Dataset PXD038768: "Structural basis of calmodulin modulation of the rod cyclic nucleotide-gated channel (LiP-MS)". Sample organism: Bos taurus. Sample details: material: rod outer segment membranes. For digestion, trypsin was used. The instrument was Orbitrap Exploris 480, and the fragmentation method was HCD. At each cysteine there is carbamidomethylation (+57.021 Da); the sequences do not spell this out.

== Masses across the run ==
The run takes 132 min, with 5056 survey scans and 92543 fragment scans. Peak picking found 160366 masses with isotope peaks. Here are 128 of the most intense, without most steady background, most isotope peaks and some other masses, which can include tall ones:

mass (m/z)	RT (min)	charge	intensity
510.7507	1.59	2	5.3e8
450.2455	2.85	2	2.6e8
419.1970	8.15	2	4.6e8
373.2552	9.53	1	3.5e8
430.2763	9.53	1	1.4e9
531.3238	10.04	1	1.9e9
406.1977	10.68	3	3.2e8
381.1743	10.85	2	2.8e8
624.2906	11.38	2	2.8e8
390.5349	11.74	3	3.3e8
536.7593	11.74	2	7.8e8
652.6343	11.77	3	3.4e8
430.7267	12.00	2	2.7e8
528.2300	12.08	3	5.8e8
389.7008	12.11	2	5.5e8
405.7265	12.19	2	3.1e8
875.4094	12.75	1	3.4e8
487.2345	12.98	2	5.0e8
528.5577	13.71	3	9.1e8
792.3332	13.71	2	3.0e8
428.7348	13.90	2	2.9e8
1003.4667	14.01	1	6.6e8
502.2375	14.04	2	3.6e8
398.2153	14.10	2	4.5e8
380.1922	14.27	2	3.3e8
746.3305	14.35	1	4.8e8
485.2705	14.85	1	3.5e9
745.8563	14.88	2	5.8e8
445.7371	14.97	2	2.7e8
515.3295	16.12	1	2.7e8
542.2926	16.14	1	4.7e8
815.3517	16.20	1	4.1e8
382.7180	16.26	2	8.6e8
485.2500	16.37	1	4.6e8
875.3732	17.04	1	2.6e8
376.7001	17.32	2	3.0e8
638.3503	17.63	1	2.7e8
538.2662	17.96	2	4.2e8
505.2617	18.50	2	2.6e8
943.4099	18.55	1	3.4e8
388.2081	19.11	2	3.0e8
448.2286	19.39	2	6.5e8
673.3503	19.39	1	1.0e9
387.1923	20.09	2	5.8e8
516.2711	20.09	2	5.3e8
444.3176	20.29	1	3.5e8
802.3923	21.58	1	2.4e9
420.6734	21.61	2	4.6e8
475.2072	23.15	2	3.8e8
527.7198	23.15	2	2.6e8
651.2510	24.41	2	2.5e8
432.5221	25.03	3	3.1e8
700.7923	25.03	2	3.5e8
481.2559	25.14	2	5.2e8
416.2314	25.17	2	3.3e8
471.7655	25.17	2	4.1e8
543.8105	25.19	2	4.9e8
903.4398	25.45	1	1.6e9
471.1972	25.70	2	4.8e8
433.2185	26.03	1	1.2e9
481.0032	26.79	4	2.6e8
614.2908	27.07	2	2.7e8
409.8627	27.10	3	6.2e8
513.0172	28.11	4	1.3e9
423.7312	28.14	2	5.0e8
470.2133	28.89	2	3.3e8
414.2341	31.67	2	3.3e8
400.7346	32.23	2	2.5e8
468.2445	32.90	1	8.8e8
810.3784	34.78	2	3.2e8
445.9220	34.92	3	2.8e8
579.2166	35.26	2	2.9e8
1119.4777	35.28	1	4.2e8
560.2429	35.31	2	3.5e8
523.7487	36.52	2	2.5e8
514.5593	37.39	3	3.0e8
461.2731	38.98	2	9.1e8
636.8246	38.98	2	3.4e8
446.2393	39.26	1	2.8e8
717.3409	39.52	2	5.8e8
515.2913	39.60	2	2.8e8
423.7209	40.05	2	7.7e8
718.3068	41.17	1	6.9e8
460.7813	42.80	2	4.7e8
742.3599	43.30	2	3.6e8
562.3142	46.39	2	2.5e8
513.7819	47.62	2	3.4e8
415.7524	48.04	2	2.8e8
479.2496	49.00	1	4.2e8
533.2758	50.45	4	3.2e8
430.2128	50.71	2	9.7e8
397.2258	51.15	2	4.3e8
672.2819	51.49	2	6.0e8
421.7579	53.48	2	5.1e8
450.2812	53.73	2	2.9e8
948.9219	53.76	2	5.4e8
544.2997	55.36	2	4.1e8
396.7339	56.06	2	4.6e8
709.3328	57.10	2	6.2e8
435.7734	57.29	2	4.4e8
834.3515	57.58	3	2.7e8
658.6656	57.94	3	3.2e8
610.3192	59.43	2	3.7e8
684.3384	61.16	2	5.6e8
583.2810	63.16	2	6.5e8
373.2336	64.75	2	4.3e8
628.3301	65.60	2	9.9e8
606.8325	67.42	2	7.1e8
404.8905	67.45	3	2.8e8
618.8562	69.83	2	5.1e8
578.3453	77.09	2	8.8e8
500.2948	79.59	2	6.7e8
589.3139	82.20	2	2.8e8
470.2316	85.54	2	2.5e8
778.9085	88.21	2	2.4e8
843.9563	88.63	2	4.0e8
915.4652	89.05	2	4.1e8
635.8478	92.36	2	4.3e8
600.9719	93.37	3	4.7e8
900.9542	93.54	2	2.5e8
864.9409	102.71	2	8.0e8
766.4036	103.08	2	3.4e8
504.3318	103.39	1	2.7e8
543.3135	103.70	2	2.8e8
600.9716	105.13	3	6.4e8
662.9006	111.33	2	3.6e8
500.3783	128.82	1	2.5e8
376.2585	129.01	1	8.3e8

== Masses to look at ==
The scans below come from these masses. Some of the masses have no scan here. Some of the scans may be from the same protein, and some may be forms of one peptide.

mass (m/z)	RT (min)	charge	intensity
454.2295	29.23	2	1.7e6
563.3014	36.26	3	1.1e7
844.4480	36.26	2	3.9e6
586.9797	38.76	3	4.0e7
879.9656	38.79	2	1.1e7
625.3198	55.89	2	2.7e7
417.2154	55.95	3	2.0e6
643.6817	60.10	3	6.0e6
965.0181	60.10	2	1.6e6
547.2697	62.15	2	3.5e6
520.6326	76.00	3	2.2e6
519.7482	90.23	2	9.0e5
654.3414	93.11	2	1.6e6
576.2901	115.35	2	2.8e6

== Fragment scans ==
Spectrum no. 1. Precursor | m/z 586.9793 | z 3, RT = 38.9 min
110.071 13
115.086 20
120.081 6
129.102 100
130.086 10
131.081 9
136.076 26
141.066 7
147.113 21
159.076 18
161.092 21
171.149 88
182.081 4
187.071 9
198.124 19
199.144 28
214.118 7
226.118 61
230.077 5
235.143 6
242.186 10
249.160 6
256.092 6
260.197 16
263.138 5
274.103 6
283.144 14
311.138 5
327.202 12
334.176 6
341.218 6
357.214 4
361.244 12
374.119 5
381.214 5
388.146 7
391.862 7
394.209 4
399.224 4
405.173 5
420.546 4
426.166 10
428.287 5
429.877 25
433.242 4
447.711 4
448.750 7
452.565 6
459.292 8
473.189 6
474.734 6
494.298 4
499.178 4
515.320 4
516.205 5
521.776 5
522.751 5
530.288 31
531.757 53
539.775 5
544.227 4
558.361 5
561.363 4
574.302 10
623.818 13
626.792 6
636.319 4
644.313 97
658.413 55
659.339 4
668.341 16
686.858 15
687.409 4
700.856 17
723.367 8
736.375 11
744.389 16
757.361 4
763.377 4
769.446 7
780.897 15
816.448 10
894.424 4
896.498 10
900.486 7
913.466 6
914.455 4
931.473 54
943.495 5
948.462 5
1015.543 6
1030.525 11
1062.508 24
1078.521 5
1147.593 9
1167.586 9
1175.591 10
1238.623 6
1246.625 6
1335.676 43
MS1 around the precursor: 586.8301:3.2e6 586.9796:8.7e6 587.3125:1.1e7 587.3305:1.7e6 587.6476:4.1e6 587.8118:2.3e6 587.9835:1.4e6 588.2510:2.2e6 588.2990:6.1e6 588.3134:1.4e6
Labelled peaks: 161.092: y2+, 943.495: y9+, 1030.525: y10+, 1167.586: y11+, 1238.623: y12+, 1335.676: y13+, 668.341: y13++, 780.897: y15++, 199.144: b2+, 530.288: b10++, 659.339: y13-H2O++, 723.367: y14-H2O++, 521.776: b10-NH3++, 171.149: a2+, 394.209: internal-PQPA, 636.319: internal-PAHSSR, 110.071: immonium H
Proposed sequence: VVPQPAHSSRPSQNIAA
Estimated confidence: 99%
Alternatives: none in contention
Protein: Cyclic nucleotide-gated channel beta-1 (CNGB1, Q28181)

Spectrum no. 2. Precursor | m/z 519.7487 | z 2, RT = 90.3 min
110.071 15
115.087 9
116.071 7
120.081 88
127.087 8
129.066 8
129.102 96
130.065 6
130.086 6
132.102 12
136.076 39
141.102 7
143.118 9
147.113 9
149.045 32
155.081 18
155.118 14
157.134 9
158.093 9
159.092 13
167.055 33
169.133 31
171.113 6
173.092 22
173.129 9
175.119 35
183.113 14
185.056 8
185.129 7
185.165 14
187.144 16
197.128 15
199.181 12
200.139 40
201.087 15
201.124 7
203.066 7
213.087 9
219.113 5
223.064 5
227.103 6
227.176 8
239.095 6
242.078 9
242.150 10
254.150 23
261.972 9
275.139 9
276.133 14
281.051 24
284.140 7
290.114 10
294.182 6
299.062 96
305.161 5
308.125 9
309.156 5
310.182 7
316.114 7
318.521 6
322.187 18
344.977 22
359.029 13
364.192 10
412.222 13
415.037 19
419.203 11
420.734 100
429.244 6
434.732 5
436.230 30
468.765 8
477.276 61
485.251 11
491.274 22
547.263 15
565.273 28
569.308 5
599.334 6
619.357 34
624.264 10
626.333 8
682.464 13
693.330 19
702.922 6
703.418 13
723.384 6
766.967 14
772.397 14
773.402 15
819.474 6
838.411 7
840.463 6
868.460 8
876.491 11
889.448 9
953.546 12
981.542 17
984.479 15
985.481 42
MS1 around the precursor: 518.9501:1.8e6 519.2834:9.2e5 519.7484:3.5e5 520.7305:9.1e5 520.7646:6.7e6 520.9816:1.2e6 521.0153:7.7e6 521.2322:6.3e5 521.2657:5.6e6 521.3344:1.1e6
Labelled peaks: 132.102: y1+, 569.308: y5+, 626.333: y6+, 723.384: y7+, 838.411: y8+, 201.087: b2+, 316.114: b3+, 624.264: b7+, 173.092: a2+, 159.092: immonium W
Proposed sequence: AEDPGPGPWL
Estimated confidence: 80%
Alternatives: something unlisted, 20%
Protein: Cyclic nucleotide-gated channel beta-1 (CNGB1, Q28181), if the peptide is right

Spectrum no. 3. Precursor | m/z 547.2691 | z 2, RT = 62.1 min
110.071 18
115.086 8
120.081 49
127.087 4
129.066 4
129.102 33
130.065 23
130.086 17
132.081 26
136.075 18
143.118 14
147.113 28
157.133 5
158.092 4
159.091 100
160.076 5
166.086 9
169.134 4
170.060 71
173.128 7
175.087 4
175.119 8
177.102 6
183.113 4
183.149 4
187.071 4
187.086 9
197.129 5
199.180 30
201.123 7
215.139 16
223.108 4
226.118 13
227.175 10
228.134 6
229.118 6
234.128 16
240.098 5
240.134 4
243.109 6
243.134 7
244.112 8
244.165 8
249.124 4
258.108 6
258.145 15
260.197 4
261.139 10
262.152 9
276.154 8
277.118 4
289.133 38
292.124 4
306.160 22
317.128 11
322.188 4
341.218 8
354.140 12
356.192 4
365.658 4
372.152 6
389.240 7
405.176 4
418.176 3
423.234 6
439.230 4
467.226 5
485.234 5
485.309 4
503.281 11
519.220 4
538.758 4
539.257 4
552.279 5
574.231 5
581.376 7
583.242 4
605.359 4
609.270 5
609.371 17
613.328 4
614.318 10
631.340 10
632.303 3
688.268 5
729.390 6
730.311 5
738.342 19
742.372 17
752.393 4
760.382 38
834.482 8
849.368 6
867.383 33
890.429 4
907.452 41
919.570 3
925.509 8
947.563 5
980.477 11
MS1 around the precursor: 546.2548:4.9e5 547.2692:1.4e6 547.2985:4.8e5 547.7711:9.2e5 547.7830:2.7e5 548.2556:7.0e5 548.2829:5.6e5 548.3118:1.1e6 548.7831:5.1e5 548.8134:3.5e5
Labelled peaks: 147.113: y1+, 276.154: y2+, 389.240: y3+, 503.281: y4+, 631.340: y5+, 760.382: y6+, 907.452: y7+, 129.102: y1-H2O+, 130.086: y1-NH3+, 258.145: y2-H2O+, 613.328: y5-H2O+, 614.318: y5-NH3+, 742.372: y6-H2O+, 890.429: y7-NH3+, 574.231: b4-NH3+, 688.268: b5-NH3+, 306.160: a2+, 538.758: p-NH3++, 354.140: internal-EQN-H2O, 356.192: internal-QNL, 372.152: internal-EQN, 405.176: internal-FEQ, 485.234: internal-EQNL, 519.220: internal-FEQN, 120.081: immonium F, 159.091: immonium W, 539.257: p-NH3++ iso1
Proposed sequence: WFEQNLEK
Estimated confidence: 99%
Alternatives: none in contention
Protein: Cyclic nucleotide-gated channel beta-1 (CNGB1, Q28181)

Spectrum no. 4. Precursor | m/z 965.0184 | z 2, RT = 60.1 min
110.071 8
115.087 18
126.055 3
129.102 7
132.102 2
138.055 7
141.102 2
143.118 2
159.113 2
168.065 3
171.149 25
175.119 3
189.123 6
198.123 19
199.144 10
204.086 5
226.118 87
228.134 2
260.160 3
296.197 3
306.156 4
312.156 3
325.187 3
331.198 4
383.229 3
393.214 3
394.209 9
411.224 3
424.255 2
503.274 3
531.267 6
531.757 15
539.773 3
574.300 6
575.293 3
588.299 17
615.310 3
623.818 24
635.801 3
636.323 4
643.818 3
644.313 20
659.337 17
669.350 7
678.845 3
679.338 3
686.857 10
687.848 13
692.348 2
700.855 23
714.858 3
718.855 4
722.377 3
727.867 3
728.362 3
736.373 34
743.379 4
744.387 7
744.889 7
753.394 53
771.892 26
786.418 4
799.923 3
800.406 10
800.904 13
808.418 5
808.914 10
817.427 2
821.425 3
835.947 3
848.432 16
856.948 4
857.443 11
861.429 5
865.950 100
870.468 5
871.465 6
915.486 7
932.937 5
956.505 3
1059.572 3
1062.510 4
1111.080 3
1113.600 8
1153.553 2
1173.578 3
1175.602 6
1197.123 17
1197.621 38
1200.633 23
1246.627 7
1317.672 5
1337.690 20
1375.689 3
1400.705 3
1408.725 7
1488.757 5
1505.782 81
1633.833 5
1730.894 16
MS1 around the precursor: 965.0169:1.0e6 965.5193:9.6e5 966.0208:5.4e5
Relative to scan 1, the neutral mass is about 170.11 Da heavier. Shared peaks include that scan's b2+. Moved by the same mass: that scan's y2+ to 331.198 (y4+ here), y9+ to 1113.600 (y11+ here), y10+ to 1200.633 (y12+ here), y11+ to 1337.690 (y13+ here), y12+ to 1408.725 (y14+ here).
Labelled peaks: 132.102: y1+, 189.123: y2+, 260.160: y3+, 331.198: y4+, 870.468: y9+, 1113.600: y11+, 1200.633: y12+, 1337.690: y13+, 669.350: y13++, 1408.725: y14+, 1505.782: y15+, 753.394: y15++, 1633.833: y16+, 817.427: y16++, 1730.894: y17+, 865.950: y17++, 915.486: y18++, 199.144: b2+, 296.197: b3+, 424.255: b4+, 1059.572: b10+, 743.379: b14++, 799.923: b15++, 1488.757: y15-NH3+, 744.387: y15-H2O++, 808.418: y16-H2O++, 808.914: y16-NH3++, 856.948: y17-H2O++, 857.443: y17-NH3++, 171.149: a2+, 956.505: p-NH3++, 198.123: internal-PQ-CO, 226.118: internal-PQ, 228.134: internal-NI, 306.156: internal-PAH, 325.187: internal-VPQ, 394.209: internal-PQPA, 531.267: internal-PQPAH, 636.323: internal-PAHSSR, 110.071: immonium H, 744.889: y15-H2O++ iso1
Proposed sequence: VVPQPAHSSRPSQNIAAGL
Estimated confidence: 99%
Alternatives: none in contention
Protein: Cyclic nucleotide-gated channel beta-1 (CNGB1, Q28181)

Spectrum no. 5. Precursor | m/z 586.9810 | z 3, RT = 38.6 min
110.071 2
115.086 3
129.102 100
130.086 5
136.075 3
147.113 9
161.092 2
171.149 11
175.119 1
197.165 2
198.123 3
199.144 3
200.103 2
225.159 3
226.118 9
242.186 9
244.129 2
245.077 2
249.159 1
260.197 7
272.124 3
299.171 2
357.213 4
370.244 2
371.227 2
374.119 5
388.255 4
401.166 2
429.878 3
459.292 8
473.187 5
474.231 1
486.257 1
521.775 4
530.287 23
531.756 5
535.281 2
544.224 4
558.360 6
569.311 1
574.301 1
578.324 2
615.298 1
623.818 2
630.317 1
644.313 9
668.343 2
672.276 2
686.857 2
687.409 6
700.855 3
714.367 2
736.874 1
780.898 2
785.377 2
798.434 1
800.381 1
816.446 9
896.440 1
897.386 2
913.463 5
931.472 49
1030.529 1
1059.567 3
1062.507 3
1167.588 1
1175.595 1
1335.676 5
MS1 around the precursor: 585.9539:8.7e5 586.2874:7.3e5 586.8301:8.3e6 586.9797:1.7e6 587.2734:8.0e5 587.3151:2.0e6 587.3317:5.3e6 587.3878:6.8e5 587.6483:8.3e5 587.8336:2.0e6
Same precursor as scan 1 and at about the same time. The peaks in common include that scan's b2+, b10++, y2+, y10+, y11+, y13+, y13++ and y15++.
Labelled peaks: 161.092: y2+, 1030.529: y10+, 1167.588: y11+, 1335.676: y13+, 668.343: y13++, 780.898: y15++, 199.144: b2+, 1059.567: b10+, 530.287: b10++, 798.434: b8-H2O+, 521.775: b10-NH3++, 171.149: a2+, 110.071: immonium H
Proposed sequence: VVPQPAHSSRPSQNIAA
Estimated confidence: 85%
Alternatives: something unlisted, 15%
Protein: Cyclic nucleotide-gated channel beta-1 (CNGB1, Q28181)

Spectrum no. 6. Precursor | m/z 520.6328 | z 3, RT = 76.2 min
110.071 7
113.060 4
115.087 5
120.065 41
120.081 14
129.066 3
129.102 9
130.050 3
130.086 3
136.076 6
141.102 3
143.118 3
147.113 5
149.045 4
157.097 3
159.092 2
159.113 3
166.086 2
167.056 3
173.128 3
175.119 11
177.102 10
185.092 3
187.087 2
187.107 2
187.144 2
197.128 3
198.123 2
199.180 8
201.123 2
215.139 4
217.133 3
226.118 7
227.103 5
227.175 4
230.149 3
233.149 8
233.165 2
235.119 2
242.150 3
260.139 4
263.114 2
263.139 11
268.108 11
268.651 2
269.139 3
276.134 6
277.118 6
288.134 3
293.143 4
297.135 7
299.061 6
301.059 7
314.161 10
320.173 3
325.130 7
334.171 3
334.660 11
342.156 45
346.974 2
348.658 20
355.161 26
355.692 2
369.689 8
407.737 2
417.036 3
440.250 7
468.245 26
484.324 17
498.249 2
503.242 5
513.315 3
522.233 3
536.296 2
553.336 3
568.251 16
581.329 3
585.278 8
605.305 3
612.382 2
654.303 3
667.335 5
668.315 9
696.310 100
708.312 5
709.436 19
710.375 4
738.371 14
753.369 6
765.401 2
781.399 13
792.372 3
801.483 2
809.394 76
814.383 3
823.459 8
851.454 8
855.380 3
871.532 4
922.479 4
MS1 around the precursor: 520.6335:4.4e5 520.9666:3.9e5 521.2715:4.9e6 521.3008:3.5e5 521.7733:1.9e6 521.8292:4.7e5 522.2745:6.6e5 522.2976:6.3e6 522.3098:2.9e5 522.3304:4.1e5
Labelled peaks: 175.119: y1+, 484.324: y4+, 612.382: y5+, 709.436: y6+, 536.296: b4+, 268.651: b4++, 667.335: b5+, 334.171: b5++, 738.371: b6+, 369.689: b6++, 851.454: b7+, 260.139: b4-NH3++, 710.375: a6+, 823.459: a7+, 110.071: immonium H
Proposed sequence: HRLEMALPQPVIR
Estimated confidence: 85%
Alternatives: something unlisted, 15%
Protein: Cyclic nucleotide-gated channel beta-1 (CNGB1, Q28181)

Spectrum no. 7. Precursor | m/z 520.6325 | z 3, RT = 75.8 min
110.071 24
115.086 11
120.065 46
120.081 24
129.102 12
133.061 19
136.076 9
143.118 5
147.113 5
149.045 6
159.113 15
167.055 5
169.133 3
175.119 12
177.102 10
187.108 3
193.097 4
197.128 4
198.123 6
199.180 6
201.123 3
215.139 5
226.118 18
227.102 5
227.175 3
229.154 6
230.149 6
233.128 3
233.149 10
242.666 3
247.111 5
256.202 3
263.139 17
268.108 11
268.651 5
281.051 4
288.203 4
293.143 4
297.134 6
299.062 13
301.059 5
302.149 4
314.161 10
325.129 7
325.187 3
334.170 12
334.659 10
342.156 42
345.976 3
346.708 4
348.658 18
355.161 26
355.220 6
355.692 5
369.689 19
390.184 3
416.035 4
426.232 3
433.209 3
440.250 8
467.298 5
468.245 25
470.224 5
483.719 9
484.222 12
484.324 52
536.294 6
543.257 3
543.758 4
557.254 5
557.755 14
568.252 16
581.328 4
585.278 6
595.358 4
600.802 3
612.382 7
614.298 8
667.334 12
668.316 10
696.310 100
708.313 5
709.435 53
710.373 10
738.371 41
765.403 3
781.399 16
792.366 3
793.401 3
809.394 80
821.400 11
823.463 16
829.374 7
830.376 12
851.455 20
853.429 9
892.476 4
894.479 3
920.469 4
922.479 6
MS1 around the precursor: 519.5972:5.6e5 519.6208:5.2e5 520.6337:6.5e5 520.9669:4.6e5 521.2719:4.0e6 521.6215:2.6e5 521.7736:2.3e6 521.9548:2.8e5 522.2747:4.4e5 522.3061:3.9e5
The same precursor as scan 6 and at about the same time. The peaks in common include that scan's b5++, b6+, b6++, b7+, y1+, y4+, y5+ and y6+.
Labelled peaks: 175.119: y1+, 288.203: y2+, 484.324: y4+, 242.666: y4++, 612.382: y5+, 709.435: y6+, 355.220: y6++, 536.294: b4+, 268.651: b4++, 667.334: b5+, 334.170: b5++, 738.371: b6+, 369.689: b6++, 851.455: b7+, 426.232: b7++, 467.298: y4-NH3+, 595.358: y5-NH3+, 346.708: y6-NH3++, 710.373: a6+, 823.463: a7+, 325.187: internal-QPV, 110.071: immonium H
Proposed sequence: HRLEMALPQPVIR
Estimated confidence: 99%
Alternatives: none in contention
Protein: Cyclic nucleotide-gated channel beta-1 (CNGB1, Q28181)

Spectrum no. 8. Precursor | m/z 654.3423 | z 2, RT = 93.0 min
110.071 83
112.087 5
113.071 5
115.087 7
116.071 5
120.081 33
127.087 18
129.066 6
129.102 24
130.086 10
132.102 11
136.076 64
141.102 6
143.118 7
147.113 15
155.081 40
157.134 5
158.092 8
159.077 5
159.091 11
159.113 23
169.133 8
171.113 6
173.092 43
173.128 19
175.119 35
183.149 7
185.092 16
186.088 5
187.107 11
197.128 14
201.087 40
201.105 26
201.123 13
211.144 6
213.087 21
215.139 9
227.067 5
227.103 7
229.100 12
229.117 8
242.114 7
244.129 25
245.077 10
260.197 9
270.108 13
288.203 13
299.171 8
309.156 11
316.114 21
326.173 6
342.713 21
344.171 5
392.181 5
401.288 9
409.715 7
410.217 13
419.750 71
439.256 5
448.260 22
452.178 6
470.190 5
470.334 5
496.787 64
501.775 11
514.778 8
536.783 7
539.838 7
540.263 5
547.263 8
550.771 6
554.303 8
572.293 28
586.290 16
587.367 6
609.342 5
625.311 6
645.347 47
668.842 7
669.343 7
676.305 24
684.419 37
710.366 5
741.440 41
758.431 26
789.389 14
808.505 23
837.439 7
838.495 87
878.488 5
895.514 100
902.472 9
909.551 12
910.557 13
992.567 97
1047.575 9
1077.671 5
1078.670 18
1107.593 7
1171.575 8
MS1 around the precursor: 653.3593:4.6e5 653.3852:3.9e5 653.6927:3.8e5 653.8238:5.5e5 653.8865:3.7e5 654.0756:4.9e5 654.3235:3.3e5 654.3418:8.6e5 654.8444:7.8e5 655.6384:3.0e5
Labelled peaks: 175.119: y1+, 288.203: y2+, 401.288: y3+, 587.367: y4+, 684.419: y5+, 741.440: y6+, 838.495: y7+, 419.750: y7++, 895.514: y8+, 448.260: y8++, 992.567: y9+, 496.787: y9++, 1107.593: y10+, 554.303: y10++, 201.087: b2+, 316.114: b3+, 470.190: b5+, 158.092: y1-NH3+, 878.488: y8-NH3+, 452.178: b5-H2O+, 173.092: a2+, 127.087: internal-PG-CO, 155.081: internal-PG, 185.092: internal-DP-CO, 213.087: internal-DP, 227.067: internal-ED-H2O, 245.077: internal-ED, 270.108: internal-DPG, 309.156: internal-PGPG, 112.087: immonium R-NH3, 159.091: immonium W
Proposed sequence: AEDPGPGPWLLR
Estimated confidence: 99%
Alternatives: none in contention
Protein: Cyclic nucleotide-gated channel beta-1 (CNGB1, Q28181)

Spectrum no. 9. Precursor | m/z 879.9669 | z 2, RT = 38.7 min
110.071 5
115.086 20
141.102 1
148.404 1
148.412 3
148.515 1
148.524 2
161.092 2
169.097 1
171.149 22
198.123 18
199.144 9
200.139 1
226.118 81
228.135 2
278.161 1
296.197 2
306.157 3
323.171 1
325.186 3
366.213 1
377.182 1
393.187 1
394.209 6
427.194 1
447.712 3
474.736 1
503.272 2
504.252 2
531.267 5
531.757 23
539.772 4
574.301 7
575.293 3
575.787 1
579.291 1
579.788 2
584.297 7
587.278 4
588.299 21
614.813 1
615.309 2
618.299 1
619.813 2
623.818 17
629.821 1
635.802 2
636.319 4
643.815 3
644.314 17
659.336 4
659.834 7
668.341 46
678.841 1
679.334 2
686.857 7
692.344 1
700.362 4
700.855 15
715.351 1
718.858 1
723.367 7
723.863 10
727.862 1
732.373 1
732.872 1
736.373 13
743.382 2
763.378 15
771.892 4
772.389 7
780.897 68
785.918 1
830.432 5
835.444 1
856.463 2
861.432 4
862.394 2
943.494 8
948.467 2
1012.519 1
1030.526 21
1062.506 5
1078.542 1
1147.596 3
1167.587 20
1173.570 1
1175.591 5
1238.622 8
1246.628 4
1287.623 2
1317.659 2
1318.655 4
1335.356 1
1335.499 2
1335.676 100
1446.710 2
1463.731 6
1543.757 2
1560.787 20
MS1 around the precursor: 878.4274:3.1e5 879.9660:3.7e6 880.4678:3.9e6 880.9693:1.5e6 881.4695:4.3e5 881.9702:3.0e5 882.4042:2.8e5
Same neutral mass as scan 5, in a different charge state and at about the same time. Shared peaks include scan 5's b2+, y2+, y10+, y11+, y13+, y13++ and y15++.
Labelled peaks: 161.092: y2+, 700.362: y7+, 856.463: y8+, 943.494: y9+, 1030.526: y10+, 1167.587: y11+, 584.297: y11++, 1238.622: y12+, 619.813: y12++, 1335.676: y13+, 668.341: y13++, 1463.731: y14+, 732.373: y14++, 1560.787: y15+, 780.897: y15++, 830.432: y16++, 199.144: b2+, 296.197: b3+, 743.382: b14++, 835.444: b16++, 1012.519: y10-H2O+, 575.293: y11-H2O++, 575.787: y11-NH3++, 1317.659: y13-H2O+, 1318.655: y13-NH3+, 659.336: y13-H2O++, 659.834: y13-NH3++, 1446.710: y14-NH3+, 723.367: y14-H2O++, 723.863: y14-NH3++, 1543.757: y15-NH3+, 771.892: y15-H2O++, 772.389: y15-NH3++, 171.149: a2+, 141.102: internal-PA-CO, 169.097: internal-PA, 198.123: internal-PQ-CO, 200.139: internal-NI-CO, 226.118: internal-PQ, 228.135: internal-NI, 306.157: internal-PAH, 323.171: internal-PQP, 325.186: internal-VPQ, 393.187: internal-PAHS, 394.209: internal-PQPA, 427.194: internal-PSQN, 531.267: internal-PQPAH, 618.299: internal-PQPAHS, 636.319: internal-PAHSSR, 110.071: immonium H, 732.872: y14++ iso1
Proposed sequence: VVPQPAHSSRPSQNIAA
Estimated confidence: 99%
Alternatives: none in contention
Protein: Cyclic nucleotide-gated channel beta-1 (CNGB1, Q28181)

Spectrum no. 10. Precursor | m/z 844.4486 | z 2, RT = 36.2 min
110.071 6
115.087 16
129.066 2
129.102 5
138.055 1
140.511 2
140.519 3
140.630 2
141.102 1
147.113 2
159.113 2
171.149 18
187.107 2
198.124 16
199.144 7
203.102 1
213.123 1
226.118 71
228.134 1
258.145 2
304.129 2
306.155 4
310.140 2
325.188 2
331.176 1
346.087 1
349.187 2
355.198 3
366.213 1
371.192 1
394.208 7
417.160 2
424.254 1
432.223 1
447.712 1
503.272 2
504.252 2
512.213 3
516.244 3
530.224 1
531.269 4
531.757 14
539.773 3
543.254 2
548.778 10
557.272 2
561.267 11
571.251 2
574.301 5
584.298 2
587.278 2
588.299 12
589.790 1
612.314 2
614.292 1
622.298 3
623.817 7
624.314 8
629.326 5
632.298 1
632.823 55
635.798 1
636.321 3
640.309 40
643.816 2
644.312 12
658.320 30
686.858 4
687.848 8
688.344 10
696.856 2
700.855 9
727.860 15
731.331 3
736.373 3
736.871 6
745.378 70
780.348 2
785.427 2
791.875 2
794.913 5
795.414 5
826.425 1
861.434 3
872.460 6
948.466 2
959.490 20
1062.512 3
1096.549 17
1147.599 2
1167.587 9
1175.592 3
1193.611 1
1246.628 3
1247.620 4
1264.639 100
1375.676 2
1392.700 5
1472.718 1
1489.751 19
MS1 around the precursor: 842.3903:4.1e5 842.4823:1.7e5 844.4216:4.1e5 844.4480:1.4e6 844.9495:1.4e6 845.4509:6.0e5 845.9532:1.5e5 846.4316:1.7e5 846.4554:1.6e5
Compared with scan 1, this peptide measures about 71.03 Da lighter. Recurring here: scan 1's b2+. Shifted by that mass: scan 1's y9+ to 872.460 (y8+ here), y10+ to 959.490 (y9+ here), y11+ to 1096.549 (y10+ here), y12+ to 1167.587 (y11+ here), y13+ to 1264.639 (y12+ here).
Labelled peaks: 629.326: y6+, 785.427: y7+, 872.460: y8+, 959.490: y9+, 1096.549: y10+, 548.778: y10++, 1167.587: y11+, 584.298: y11++, 1264.639: y12+, 632.823: y12++, 1392.700: y13+, 696.856: y13++, 1489.751: y14+, 745.378: y14++, 794.913: y15++, 199.144: b2+, 424.254: b4+, 539.773: y10-H2O++, 1246.628: y12-H2O+, 1247.620: y12-NH3+, 623.817: y12-H2O++, 624.314: y12-NH3++, 1375.676: y13-NH3+, 687.848: y13-H2O++, 688.344: y13-NH3++, 1472.718: y14-NH3+, 736.373: y14-H2O++, 736.871: y14-NH3++, 171.149: a2+, 198.124: internal-PQ-CO, 226.118: internal-PQ, 228.134: internal-NI, 306.155: internal-PAH, 325.188: internal-VPQ, 394.208: internal-PQPA, 531.269: internal-PQPAH, 636.321: internal-PAHSSR, 110.071: immonium H, 795.414: y15++ iso1
Proposed sequence: VVPQPAHSSRPSQNIA
Estimated confidence: 99%
Alternatives: none in contention
Protein: Cyclic nucleotide-gated channel beta-1 (CNGB1, Q28181)

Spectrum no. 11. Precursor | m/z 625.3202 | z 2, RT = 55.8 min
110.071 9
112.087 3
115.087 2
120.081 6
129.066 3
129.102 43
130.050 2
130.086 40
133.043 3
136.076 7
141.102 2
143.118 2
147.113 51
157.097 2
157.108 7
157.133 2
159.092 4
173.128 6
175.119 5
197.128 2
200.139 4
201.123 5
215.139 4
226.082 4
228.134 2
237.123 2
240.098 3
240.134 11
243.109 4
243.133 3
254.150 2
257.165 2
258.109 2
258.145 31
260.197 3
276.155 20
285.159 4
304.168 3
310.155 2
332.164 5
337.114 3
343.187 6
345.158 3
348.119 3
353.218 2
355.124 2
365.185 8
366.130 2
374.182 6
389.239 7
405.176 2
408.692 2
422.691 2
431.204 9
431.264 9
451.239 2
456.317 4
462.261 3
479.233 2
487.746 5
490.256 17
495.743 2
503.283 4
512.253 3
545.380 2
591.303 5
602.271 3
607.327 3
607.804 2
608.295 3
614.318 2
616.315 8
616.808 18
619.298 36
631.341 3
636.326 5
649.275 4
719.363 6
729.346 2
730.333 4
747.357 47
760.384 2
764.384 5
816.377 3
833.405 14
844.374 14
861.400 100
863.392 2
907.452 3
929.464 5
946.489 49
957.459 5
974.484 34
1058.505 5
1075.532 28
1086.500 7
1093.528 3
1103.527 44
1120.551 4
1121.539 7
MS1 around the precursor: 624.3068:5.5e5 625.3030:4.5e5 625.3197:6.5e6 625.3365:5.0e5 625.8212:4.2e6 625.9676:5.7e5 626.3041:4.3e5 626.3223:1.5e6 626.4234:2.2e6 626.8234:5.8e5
Relative to scan 3, the neutral mass is about 156.10 Da heavier. Recurring here: scan 3's y1+, y2+, y3+, y4+, y5+, y6+ and y7+.
Labelled peaks: 147.113: y1+, 276.155: y2+, 389.239: y3+, 503.283: y4+, 631.341: y5+, 760.384: y6+, 907.452: y7+, 1093.528: y8+, 343.187: b2+, 490.256: b3+, 619.298: b4+, 310.155: b4++, 747.357: b5+, 374.182: b5++, 861.400: b6+, 431.204: b6++, 974.484: b7+, 487.746: b7++, 1103.527: b8+, 129.102: y1-H2O+, 130.086: y1-NH3+, 258.145: y2-H2O+, 614.318: y5-NH3+, 602.271: b4-NH3+, 729.346: b5-H2O+, 730.333: b5-NH3+, 844.374: b6-NH3+, 422.691: b6-NH3++, 957.459: b7-NH3+, 479.233: b7-NH3++, 1086.500: b8-NH3+, 462.261: a3+, 591.303: a4+, 719.363: a5+, 833.405: a6+, 946.489: a7+, 1075.532: a8+, 616.315: p-H2O++, 616.808: p-NH3++, 200.139: internal-NL-CO, 215.139: internal-LE-CO, 228.134: internal-NL, 240.098: internal-EQ-H2O, 243.109: internal-QN, 243.133: internal-LE, 258.109: internal-EQ, 405.176: internal-FEQ, 112.087: immonium R-NH3, 120.081: immonium F, 159.092: immonium W
Proposed sequence: RWFEQNLEK
Estimated confidence: 99%
Alternatives: none in contention
Protein: Cyclic nucleotide-gated channel beta-1 (CNGB1, Q28181)

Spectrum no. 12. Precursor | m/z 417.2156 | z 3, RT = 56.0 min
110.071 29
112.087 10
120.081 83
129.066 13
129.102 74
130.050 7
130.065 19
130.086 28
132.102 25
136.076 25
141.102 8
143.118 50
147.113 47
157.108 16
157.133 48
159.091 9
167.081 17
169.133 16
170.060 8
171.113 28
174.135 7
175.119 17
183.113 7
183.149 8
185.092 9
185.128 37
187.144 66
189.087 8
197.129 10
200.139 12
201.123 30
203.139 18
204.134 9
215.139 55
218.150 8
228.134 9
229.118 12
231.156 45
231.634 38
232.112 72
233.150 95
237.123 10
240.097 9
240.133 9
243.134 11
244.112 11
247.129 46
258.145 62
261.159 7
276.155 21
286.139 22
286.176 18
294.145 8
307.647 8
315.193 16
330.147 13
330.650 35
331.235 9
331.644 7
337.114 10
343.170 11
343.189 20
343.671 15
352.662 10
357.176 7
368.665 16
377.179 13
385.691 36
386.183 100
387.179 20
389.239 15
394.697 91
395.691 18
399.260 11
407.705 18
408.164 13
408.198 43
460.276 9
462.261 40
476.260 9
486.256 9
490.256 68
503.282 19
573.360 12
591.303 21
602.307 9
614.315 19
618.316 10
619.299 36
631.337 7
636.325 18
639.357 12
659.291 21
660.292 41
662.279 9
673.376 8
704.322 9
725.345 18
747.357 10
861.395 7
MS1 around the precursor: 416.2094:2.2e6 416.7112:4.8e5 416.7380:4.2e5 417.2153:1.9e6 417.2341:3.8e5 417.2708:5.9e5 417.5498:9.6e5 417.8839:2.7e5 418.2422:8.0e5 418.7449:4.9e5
The same neutral mass as scan 11, at another charge and at about the same time. The peaks in common include scan 11's b4+, b5+, b6+, y1+, y2+, y3+, y4+ and y5+.
Labelled peaks: 147.113: y1+, 276.155: y2+, 389.239: y3+, 503.282: y4+, 631.337: y5+, 343.189: b2+, 490.256: b3+, 619.299: b4+, 747.357: b5+, 861.395: b6+, 129.102: y1-H2O+, 130.086: y1-NH3+, 258.145: y2-H2O+, 486.256: y4-NH3+, 614.315: y5-NH3+, 315.193: a2+, 462.261: a3+, 591.303: a4+, 357.176: internal-NLE, 112.087: immonium R-NH3, 120.081: immonium F, 159.091: immonium W
Proposed sequence: RWFEQNLEK
Estimated confidence: 99%
Alternatives: none in contention
Protein: Cyclic nucleotide-gated channel beta-1 (CNGB1, Q28181)

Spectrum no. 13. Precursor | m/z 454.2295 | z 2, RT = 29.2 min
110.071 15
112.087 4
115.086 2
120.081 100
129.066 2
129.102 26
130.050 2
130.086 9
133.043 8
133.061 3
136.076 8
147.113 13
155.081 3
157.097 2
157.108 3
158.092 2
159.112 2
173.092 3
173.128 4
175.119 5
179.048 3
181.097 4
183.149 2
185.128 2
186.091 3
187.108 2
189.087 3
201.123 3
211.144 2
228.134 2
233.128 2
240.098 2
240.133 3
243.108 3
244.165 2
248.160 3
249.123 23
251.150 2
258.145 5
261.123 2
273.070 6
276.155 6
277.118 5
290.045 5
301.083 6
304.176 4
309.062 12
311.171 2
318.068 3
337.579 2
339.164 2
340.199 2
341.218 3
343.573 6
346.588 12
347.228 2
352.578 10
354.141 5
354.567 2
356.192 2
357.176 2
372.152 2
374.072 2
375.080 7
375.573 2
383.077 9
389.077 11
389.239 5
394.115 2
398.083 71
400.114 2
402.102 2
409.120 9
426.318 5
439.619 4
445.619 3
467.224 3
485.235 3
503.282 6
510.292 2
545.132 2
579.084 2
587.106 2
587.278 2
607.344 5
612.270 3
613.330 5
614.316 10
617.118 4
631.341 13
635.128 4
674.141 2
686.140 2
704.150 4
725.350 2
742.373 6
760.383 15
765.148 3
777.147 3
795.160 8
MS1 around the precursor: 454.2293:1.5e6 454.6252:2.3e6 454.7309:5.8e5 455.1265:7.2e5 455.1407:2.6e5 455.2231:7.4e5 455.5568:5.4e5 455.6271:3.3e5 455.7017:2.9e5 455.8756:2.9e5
Compared with scan 3, the neutral mass is about 186.08 Da lighter. Shared peaks include that scan's y1+, y2+, y3+, y4+, y5+ and y6+.
Labelled peaks: 147.113: y1+, 276.155: y2+, 389.239: y3+, 503.282: y4+, 631.341: y5+, 760.383: y6+, 277.118: b2+, 129.102: y1-H2O+, 130.086: y1-NH3+, 258.145: y2-H2O+, 613.330: y5-H2O+, 614.316: y5-NH3+, 742.373: y6-H2O+, 249.123: a2+, 339.164: internal-NLE-H2O, 354.141: internal-EQN-H2O, 356.192: internal-QNL, 357.176: internal-NLE, 372.152: internal-EQN, 485.235: internal-EQNL, 120.081: immonium F
Proposed sequence: FEQNLEK
Estimated confidence: 99%
Alternatives: none in contention
Protein: Cyclic nucleotide-gated channel beta-1 (CNGB1, Q28181)

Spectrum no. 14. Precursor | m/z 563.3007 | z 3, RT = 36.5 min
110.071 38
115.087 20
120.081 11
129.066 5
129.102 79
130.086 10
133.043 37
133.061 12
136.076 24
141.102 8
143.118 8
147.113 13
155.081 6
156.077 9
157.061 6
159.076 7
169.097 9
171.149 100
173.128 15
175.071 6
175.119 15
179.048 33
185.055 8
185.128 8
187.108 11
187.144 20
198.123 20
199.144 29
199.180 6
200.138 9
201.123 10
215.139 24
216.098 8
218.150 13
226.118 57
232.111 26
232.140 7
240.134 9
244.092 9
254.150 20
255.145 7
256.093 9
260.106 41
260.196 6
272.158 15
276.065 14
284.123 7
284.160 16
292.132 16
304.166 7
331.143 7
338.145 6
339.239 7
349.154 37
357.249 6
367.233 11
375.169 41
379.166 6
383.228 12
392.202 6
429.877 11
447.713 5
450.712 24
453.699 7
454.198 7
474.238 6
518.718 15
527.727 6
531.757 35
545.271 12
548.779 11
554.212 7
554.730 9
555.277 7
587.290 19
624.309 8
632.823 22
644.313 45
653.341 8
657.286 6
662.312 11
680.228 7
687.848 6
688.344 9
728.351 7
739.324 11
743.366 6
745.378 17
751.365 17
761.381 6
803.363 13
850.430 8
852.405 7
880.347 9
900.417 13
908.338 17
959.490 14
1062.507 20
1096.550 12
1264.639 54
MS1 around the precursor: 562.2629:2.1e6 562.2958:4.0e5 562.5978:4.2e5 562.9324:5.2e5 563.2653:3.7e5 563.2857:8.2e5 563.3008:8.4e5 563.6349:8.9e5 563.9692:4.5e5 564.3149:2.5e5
The same neutral mass as scan 10, at another charge and at about the same time. Shared peaks include scan 10's b2+, y9+, y10+, y10++, y12+, y12++ and y14++.
Labelled peaks: 959.490: y9+, 1096.550: y10+, 548.779: y10++, 1264.639: y12+, 632.823: y12++, 745.378: y14++, 199.144: b2+, 185.128: y2-H2O+, 624.309: y12-NH3++, 687.848: y13-H2O++, 688.344: y13-NH3++, 171.149: a2+, 110.071: immonium H
Proposed sequence: VVPQPAHSSRPSQNIA
Estimated confidence: 65%
Alternatives: something unlisted, 35%
Protein: Cyclic nucleotide-gated channel beta-1 (CNGB1, Q28181), if the peptide is right

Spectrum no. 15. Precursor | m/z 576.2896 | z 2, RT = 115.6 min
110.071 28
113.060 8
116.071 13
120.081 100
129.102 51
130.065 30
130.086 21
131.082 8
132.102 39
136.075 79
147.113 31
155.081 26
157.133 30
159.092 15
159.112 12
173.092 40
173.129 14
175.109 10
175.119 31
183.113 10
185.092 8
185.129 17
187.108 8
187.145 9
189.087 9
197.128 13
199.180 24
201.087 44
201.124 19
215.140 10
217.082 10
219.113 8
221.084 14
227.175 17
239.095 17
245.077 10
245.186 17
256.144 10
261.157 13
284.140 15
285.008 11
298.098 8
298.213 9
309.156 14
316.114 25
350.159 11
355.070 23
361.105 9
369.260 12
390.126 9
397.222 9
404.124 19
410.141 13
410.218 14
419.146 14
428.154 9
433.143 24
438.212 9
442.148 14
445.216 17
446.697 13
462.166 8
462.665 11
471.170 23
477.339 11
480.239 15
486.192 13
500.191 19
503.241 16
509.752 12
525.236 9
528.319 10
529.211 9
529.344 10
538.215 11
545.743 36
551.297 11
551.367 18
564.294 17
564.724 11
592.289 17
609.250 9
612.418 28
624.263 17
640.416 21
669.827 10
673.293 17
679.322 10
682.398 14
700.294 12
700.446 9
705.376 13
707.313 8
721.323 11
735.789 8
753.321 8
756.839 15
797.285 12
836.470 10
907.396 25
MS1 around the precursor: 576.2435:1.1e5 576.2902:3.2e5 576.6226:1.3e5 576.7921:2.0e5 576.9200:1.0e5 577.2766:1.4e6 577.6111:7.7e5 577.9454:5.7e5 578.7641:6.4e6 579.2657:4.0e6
Relative to scan 8, the neutral mass is about 156.11 Da lighter. The peaks in common include that scan's b2+ and b3+. Shifted by that mass: that scan's y2+ to 132.102 (y1+ here), y3+ to 245.186 (y2+ here), y5+ to 528.319 (y4+ here), y7+ to 682.398 (y6+ here), y9+ to 836.470 (y8+ here).
Labelled peaks: 132.102: y1+, 245.186: y2+, 528.319: y4+, 682.398: y6+, 836.470: y8+, 201.087: b2+, 316.114: b3+, 624.263: b7+, 721.323: b8+, 907.396: b9+, 227.175: y2-H2O+, 298.098: b3-H2O+, 173.092: a2+, 159.092: immonium W
Proposed sequence: AEDPGPGPWLL
Estimated confidence: 99%
Alternatives: none in contention
Protein: Cyclic nucleotide-gated channel beta-1 (CNGB1, Q28181)

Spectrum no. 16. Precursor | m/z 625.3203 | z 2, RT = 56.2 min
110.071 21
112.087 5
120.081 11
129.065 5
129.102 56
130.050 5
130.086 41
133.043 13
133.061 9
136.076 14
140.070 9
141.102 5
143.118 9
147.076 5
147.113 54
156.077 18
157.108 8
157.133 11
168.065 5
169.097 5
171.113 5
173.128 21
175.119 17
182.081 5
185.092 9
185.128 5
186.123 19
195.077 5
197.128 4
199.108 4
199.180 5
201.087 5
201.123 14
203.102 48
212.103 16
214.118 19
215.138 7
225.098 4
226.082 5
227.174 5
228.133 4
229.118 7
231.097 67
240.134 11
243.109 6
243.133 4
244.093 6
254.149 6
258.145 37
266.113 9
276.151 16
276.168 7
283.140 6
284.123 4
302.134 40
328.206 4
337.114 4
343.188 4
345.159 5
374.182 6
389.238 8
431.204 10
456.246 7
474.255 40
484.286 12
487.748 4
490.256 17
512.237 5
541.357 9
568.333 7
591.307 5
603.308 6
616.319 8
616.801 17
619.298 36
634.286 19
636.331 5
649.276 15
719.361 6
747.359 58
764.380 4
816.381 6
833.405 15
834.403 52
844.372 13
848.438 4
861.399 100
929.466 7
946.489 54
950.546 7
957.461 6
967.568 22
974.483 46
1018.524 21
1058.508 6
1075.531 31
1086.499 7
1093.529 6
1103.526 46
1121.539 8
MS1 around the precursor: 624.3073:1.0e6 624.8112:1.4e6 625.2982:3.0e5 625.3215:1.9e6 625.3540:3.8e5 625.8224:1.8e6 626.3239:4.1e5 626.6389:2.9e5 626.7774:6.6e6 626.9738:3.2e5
Same precursor as scan 11 and at about the same time. The peaks in common include that scan's b6+, b6++, b7+, b7++, b8+, y1+, y3+ and y8+.
Labelled peaks: 147.113: y1+, 389.238: y3+, 1093.529: y8+, 343.188: b2+, 490.256: b3+, 619.298: b4+, 747.359: b5+, 374.182: b5++, 861.399: b6+, 431.204: b6++, 974.483: b7+, 487.748: b7++, 1103.526: b8+, 129.102: y1-H2O+, 130.086: y1-NH3+, 258.145: y2-H2O+, 844.372: b6-NH3+, 957.461: b7-NH3+, 1086.499: b8-NH3+, 591.307: a4+, 719.361: a5+, 833.405: a6+, 946.489: a7+, 1075.531: a8+, 616.319: p-H2O++, 616.801: p-NH3++, 112.087: immonium R-NH3, 120.081: immonium F
Proposed sequence: RWFEQNLEK
Estimated confidence: 99%
Alternatives: none in contention
Protein: Cyclic nucleotide-gated channel beta-1 (CNGB1, Q28181)

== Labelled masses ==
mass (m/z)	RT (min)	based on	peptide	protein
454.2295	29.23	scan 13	FEQNLEK	CNGB1
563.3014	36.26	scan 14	VVPQPAHSSRPSQNIA (uncertain)	CNGB1, if the peptide is right
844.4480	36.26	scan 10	VVPQPAHSSRPSQNIA	CNGB1
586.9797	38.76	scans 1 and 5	VVPQPAHSSRPSQNIAA	CNGB1
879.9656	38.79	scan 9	VVPQPAHSSRPSQNIAA	CNGB1
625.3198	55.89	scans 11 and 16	RWFEQNLEK	CNGB1
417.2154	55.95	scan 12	RWFEQNLEK	CNGB1
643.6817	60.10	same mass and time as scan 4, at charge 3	VVPQPAHSSRPSQNIAAGL	CNGB1
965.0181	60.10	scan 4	VVPQPAHSSRPSQNIAAGL	CNGB1
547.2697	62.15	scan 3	WFEQNLEK	CNGB1
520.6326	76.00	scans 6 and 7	HRLEMALPQPVIR	CNGB1
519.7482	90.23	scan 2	AEDPGPGPWL (uncertain)	CNGB1, if the peptide is right
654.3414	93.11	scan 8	AEDPGPGPWLLR	CNGB1
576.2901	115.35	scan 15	AEDPGPGPWLL	CNGB1

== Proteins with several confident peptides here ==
- Scans 1, 3, 4, 5, 6, 7, 8, 9, 10, 11, 12, 13, 15 and 16: 9 peptides of Cyclic nucleotide-gated channel beta-1 (CNGB1, Q28181). These scans cover residues 111-129, 158-177 and 261-273 of its 1394 residues. Scans 2 and 14 may belong here too.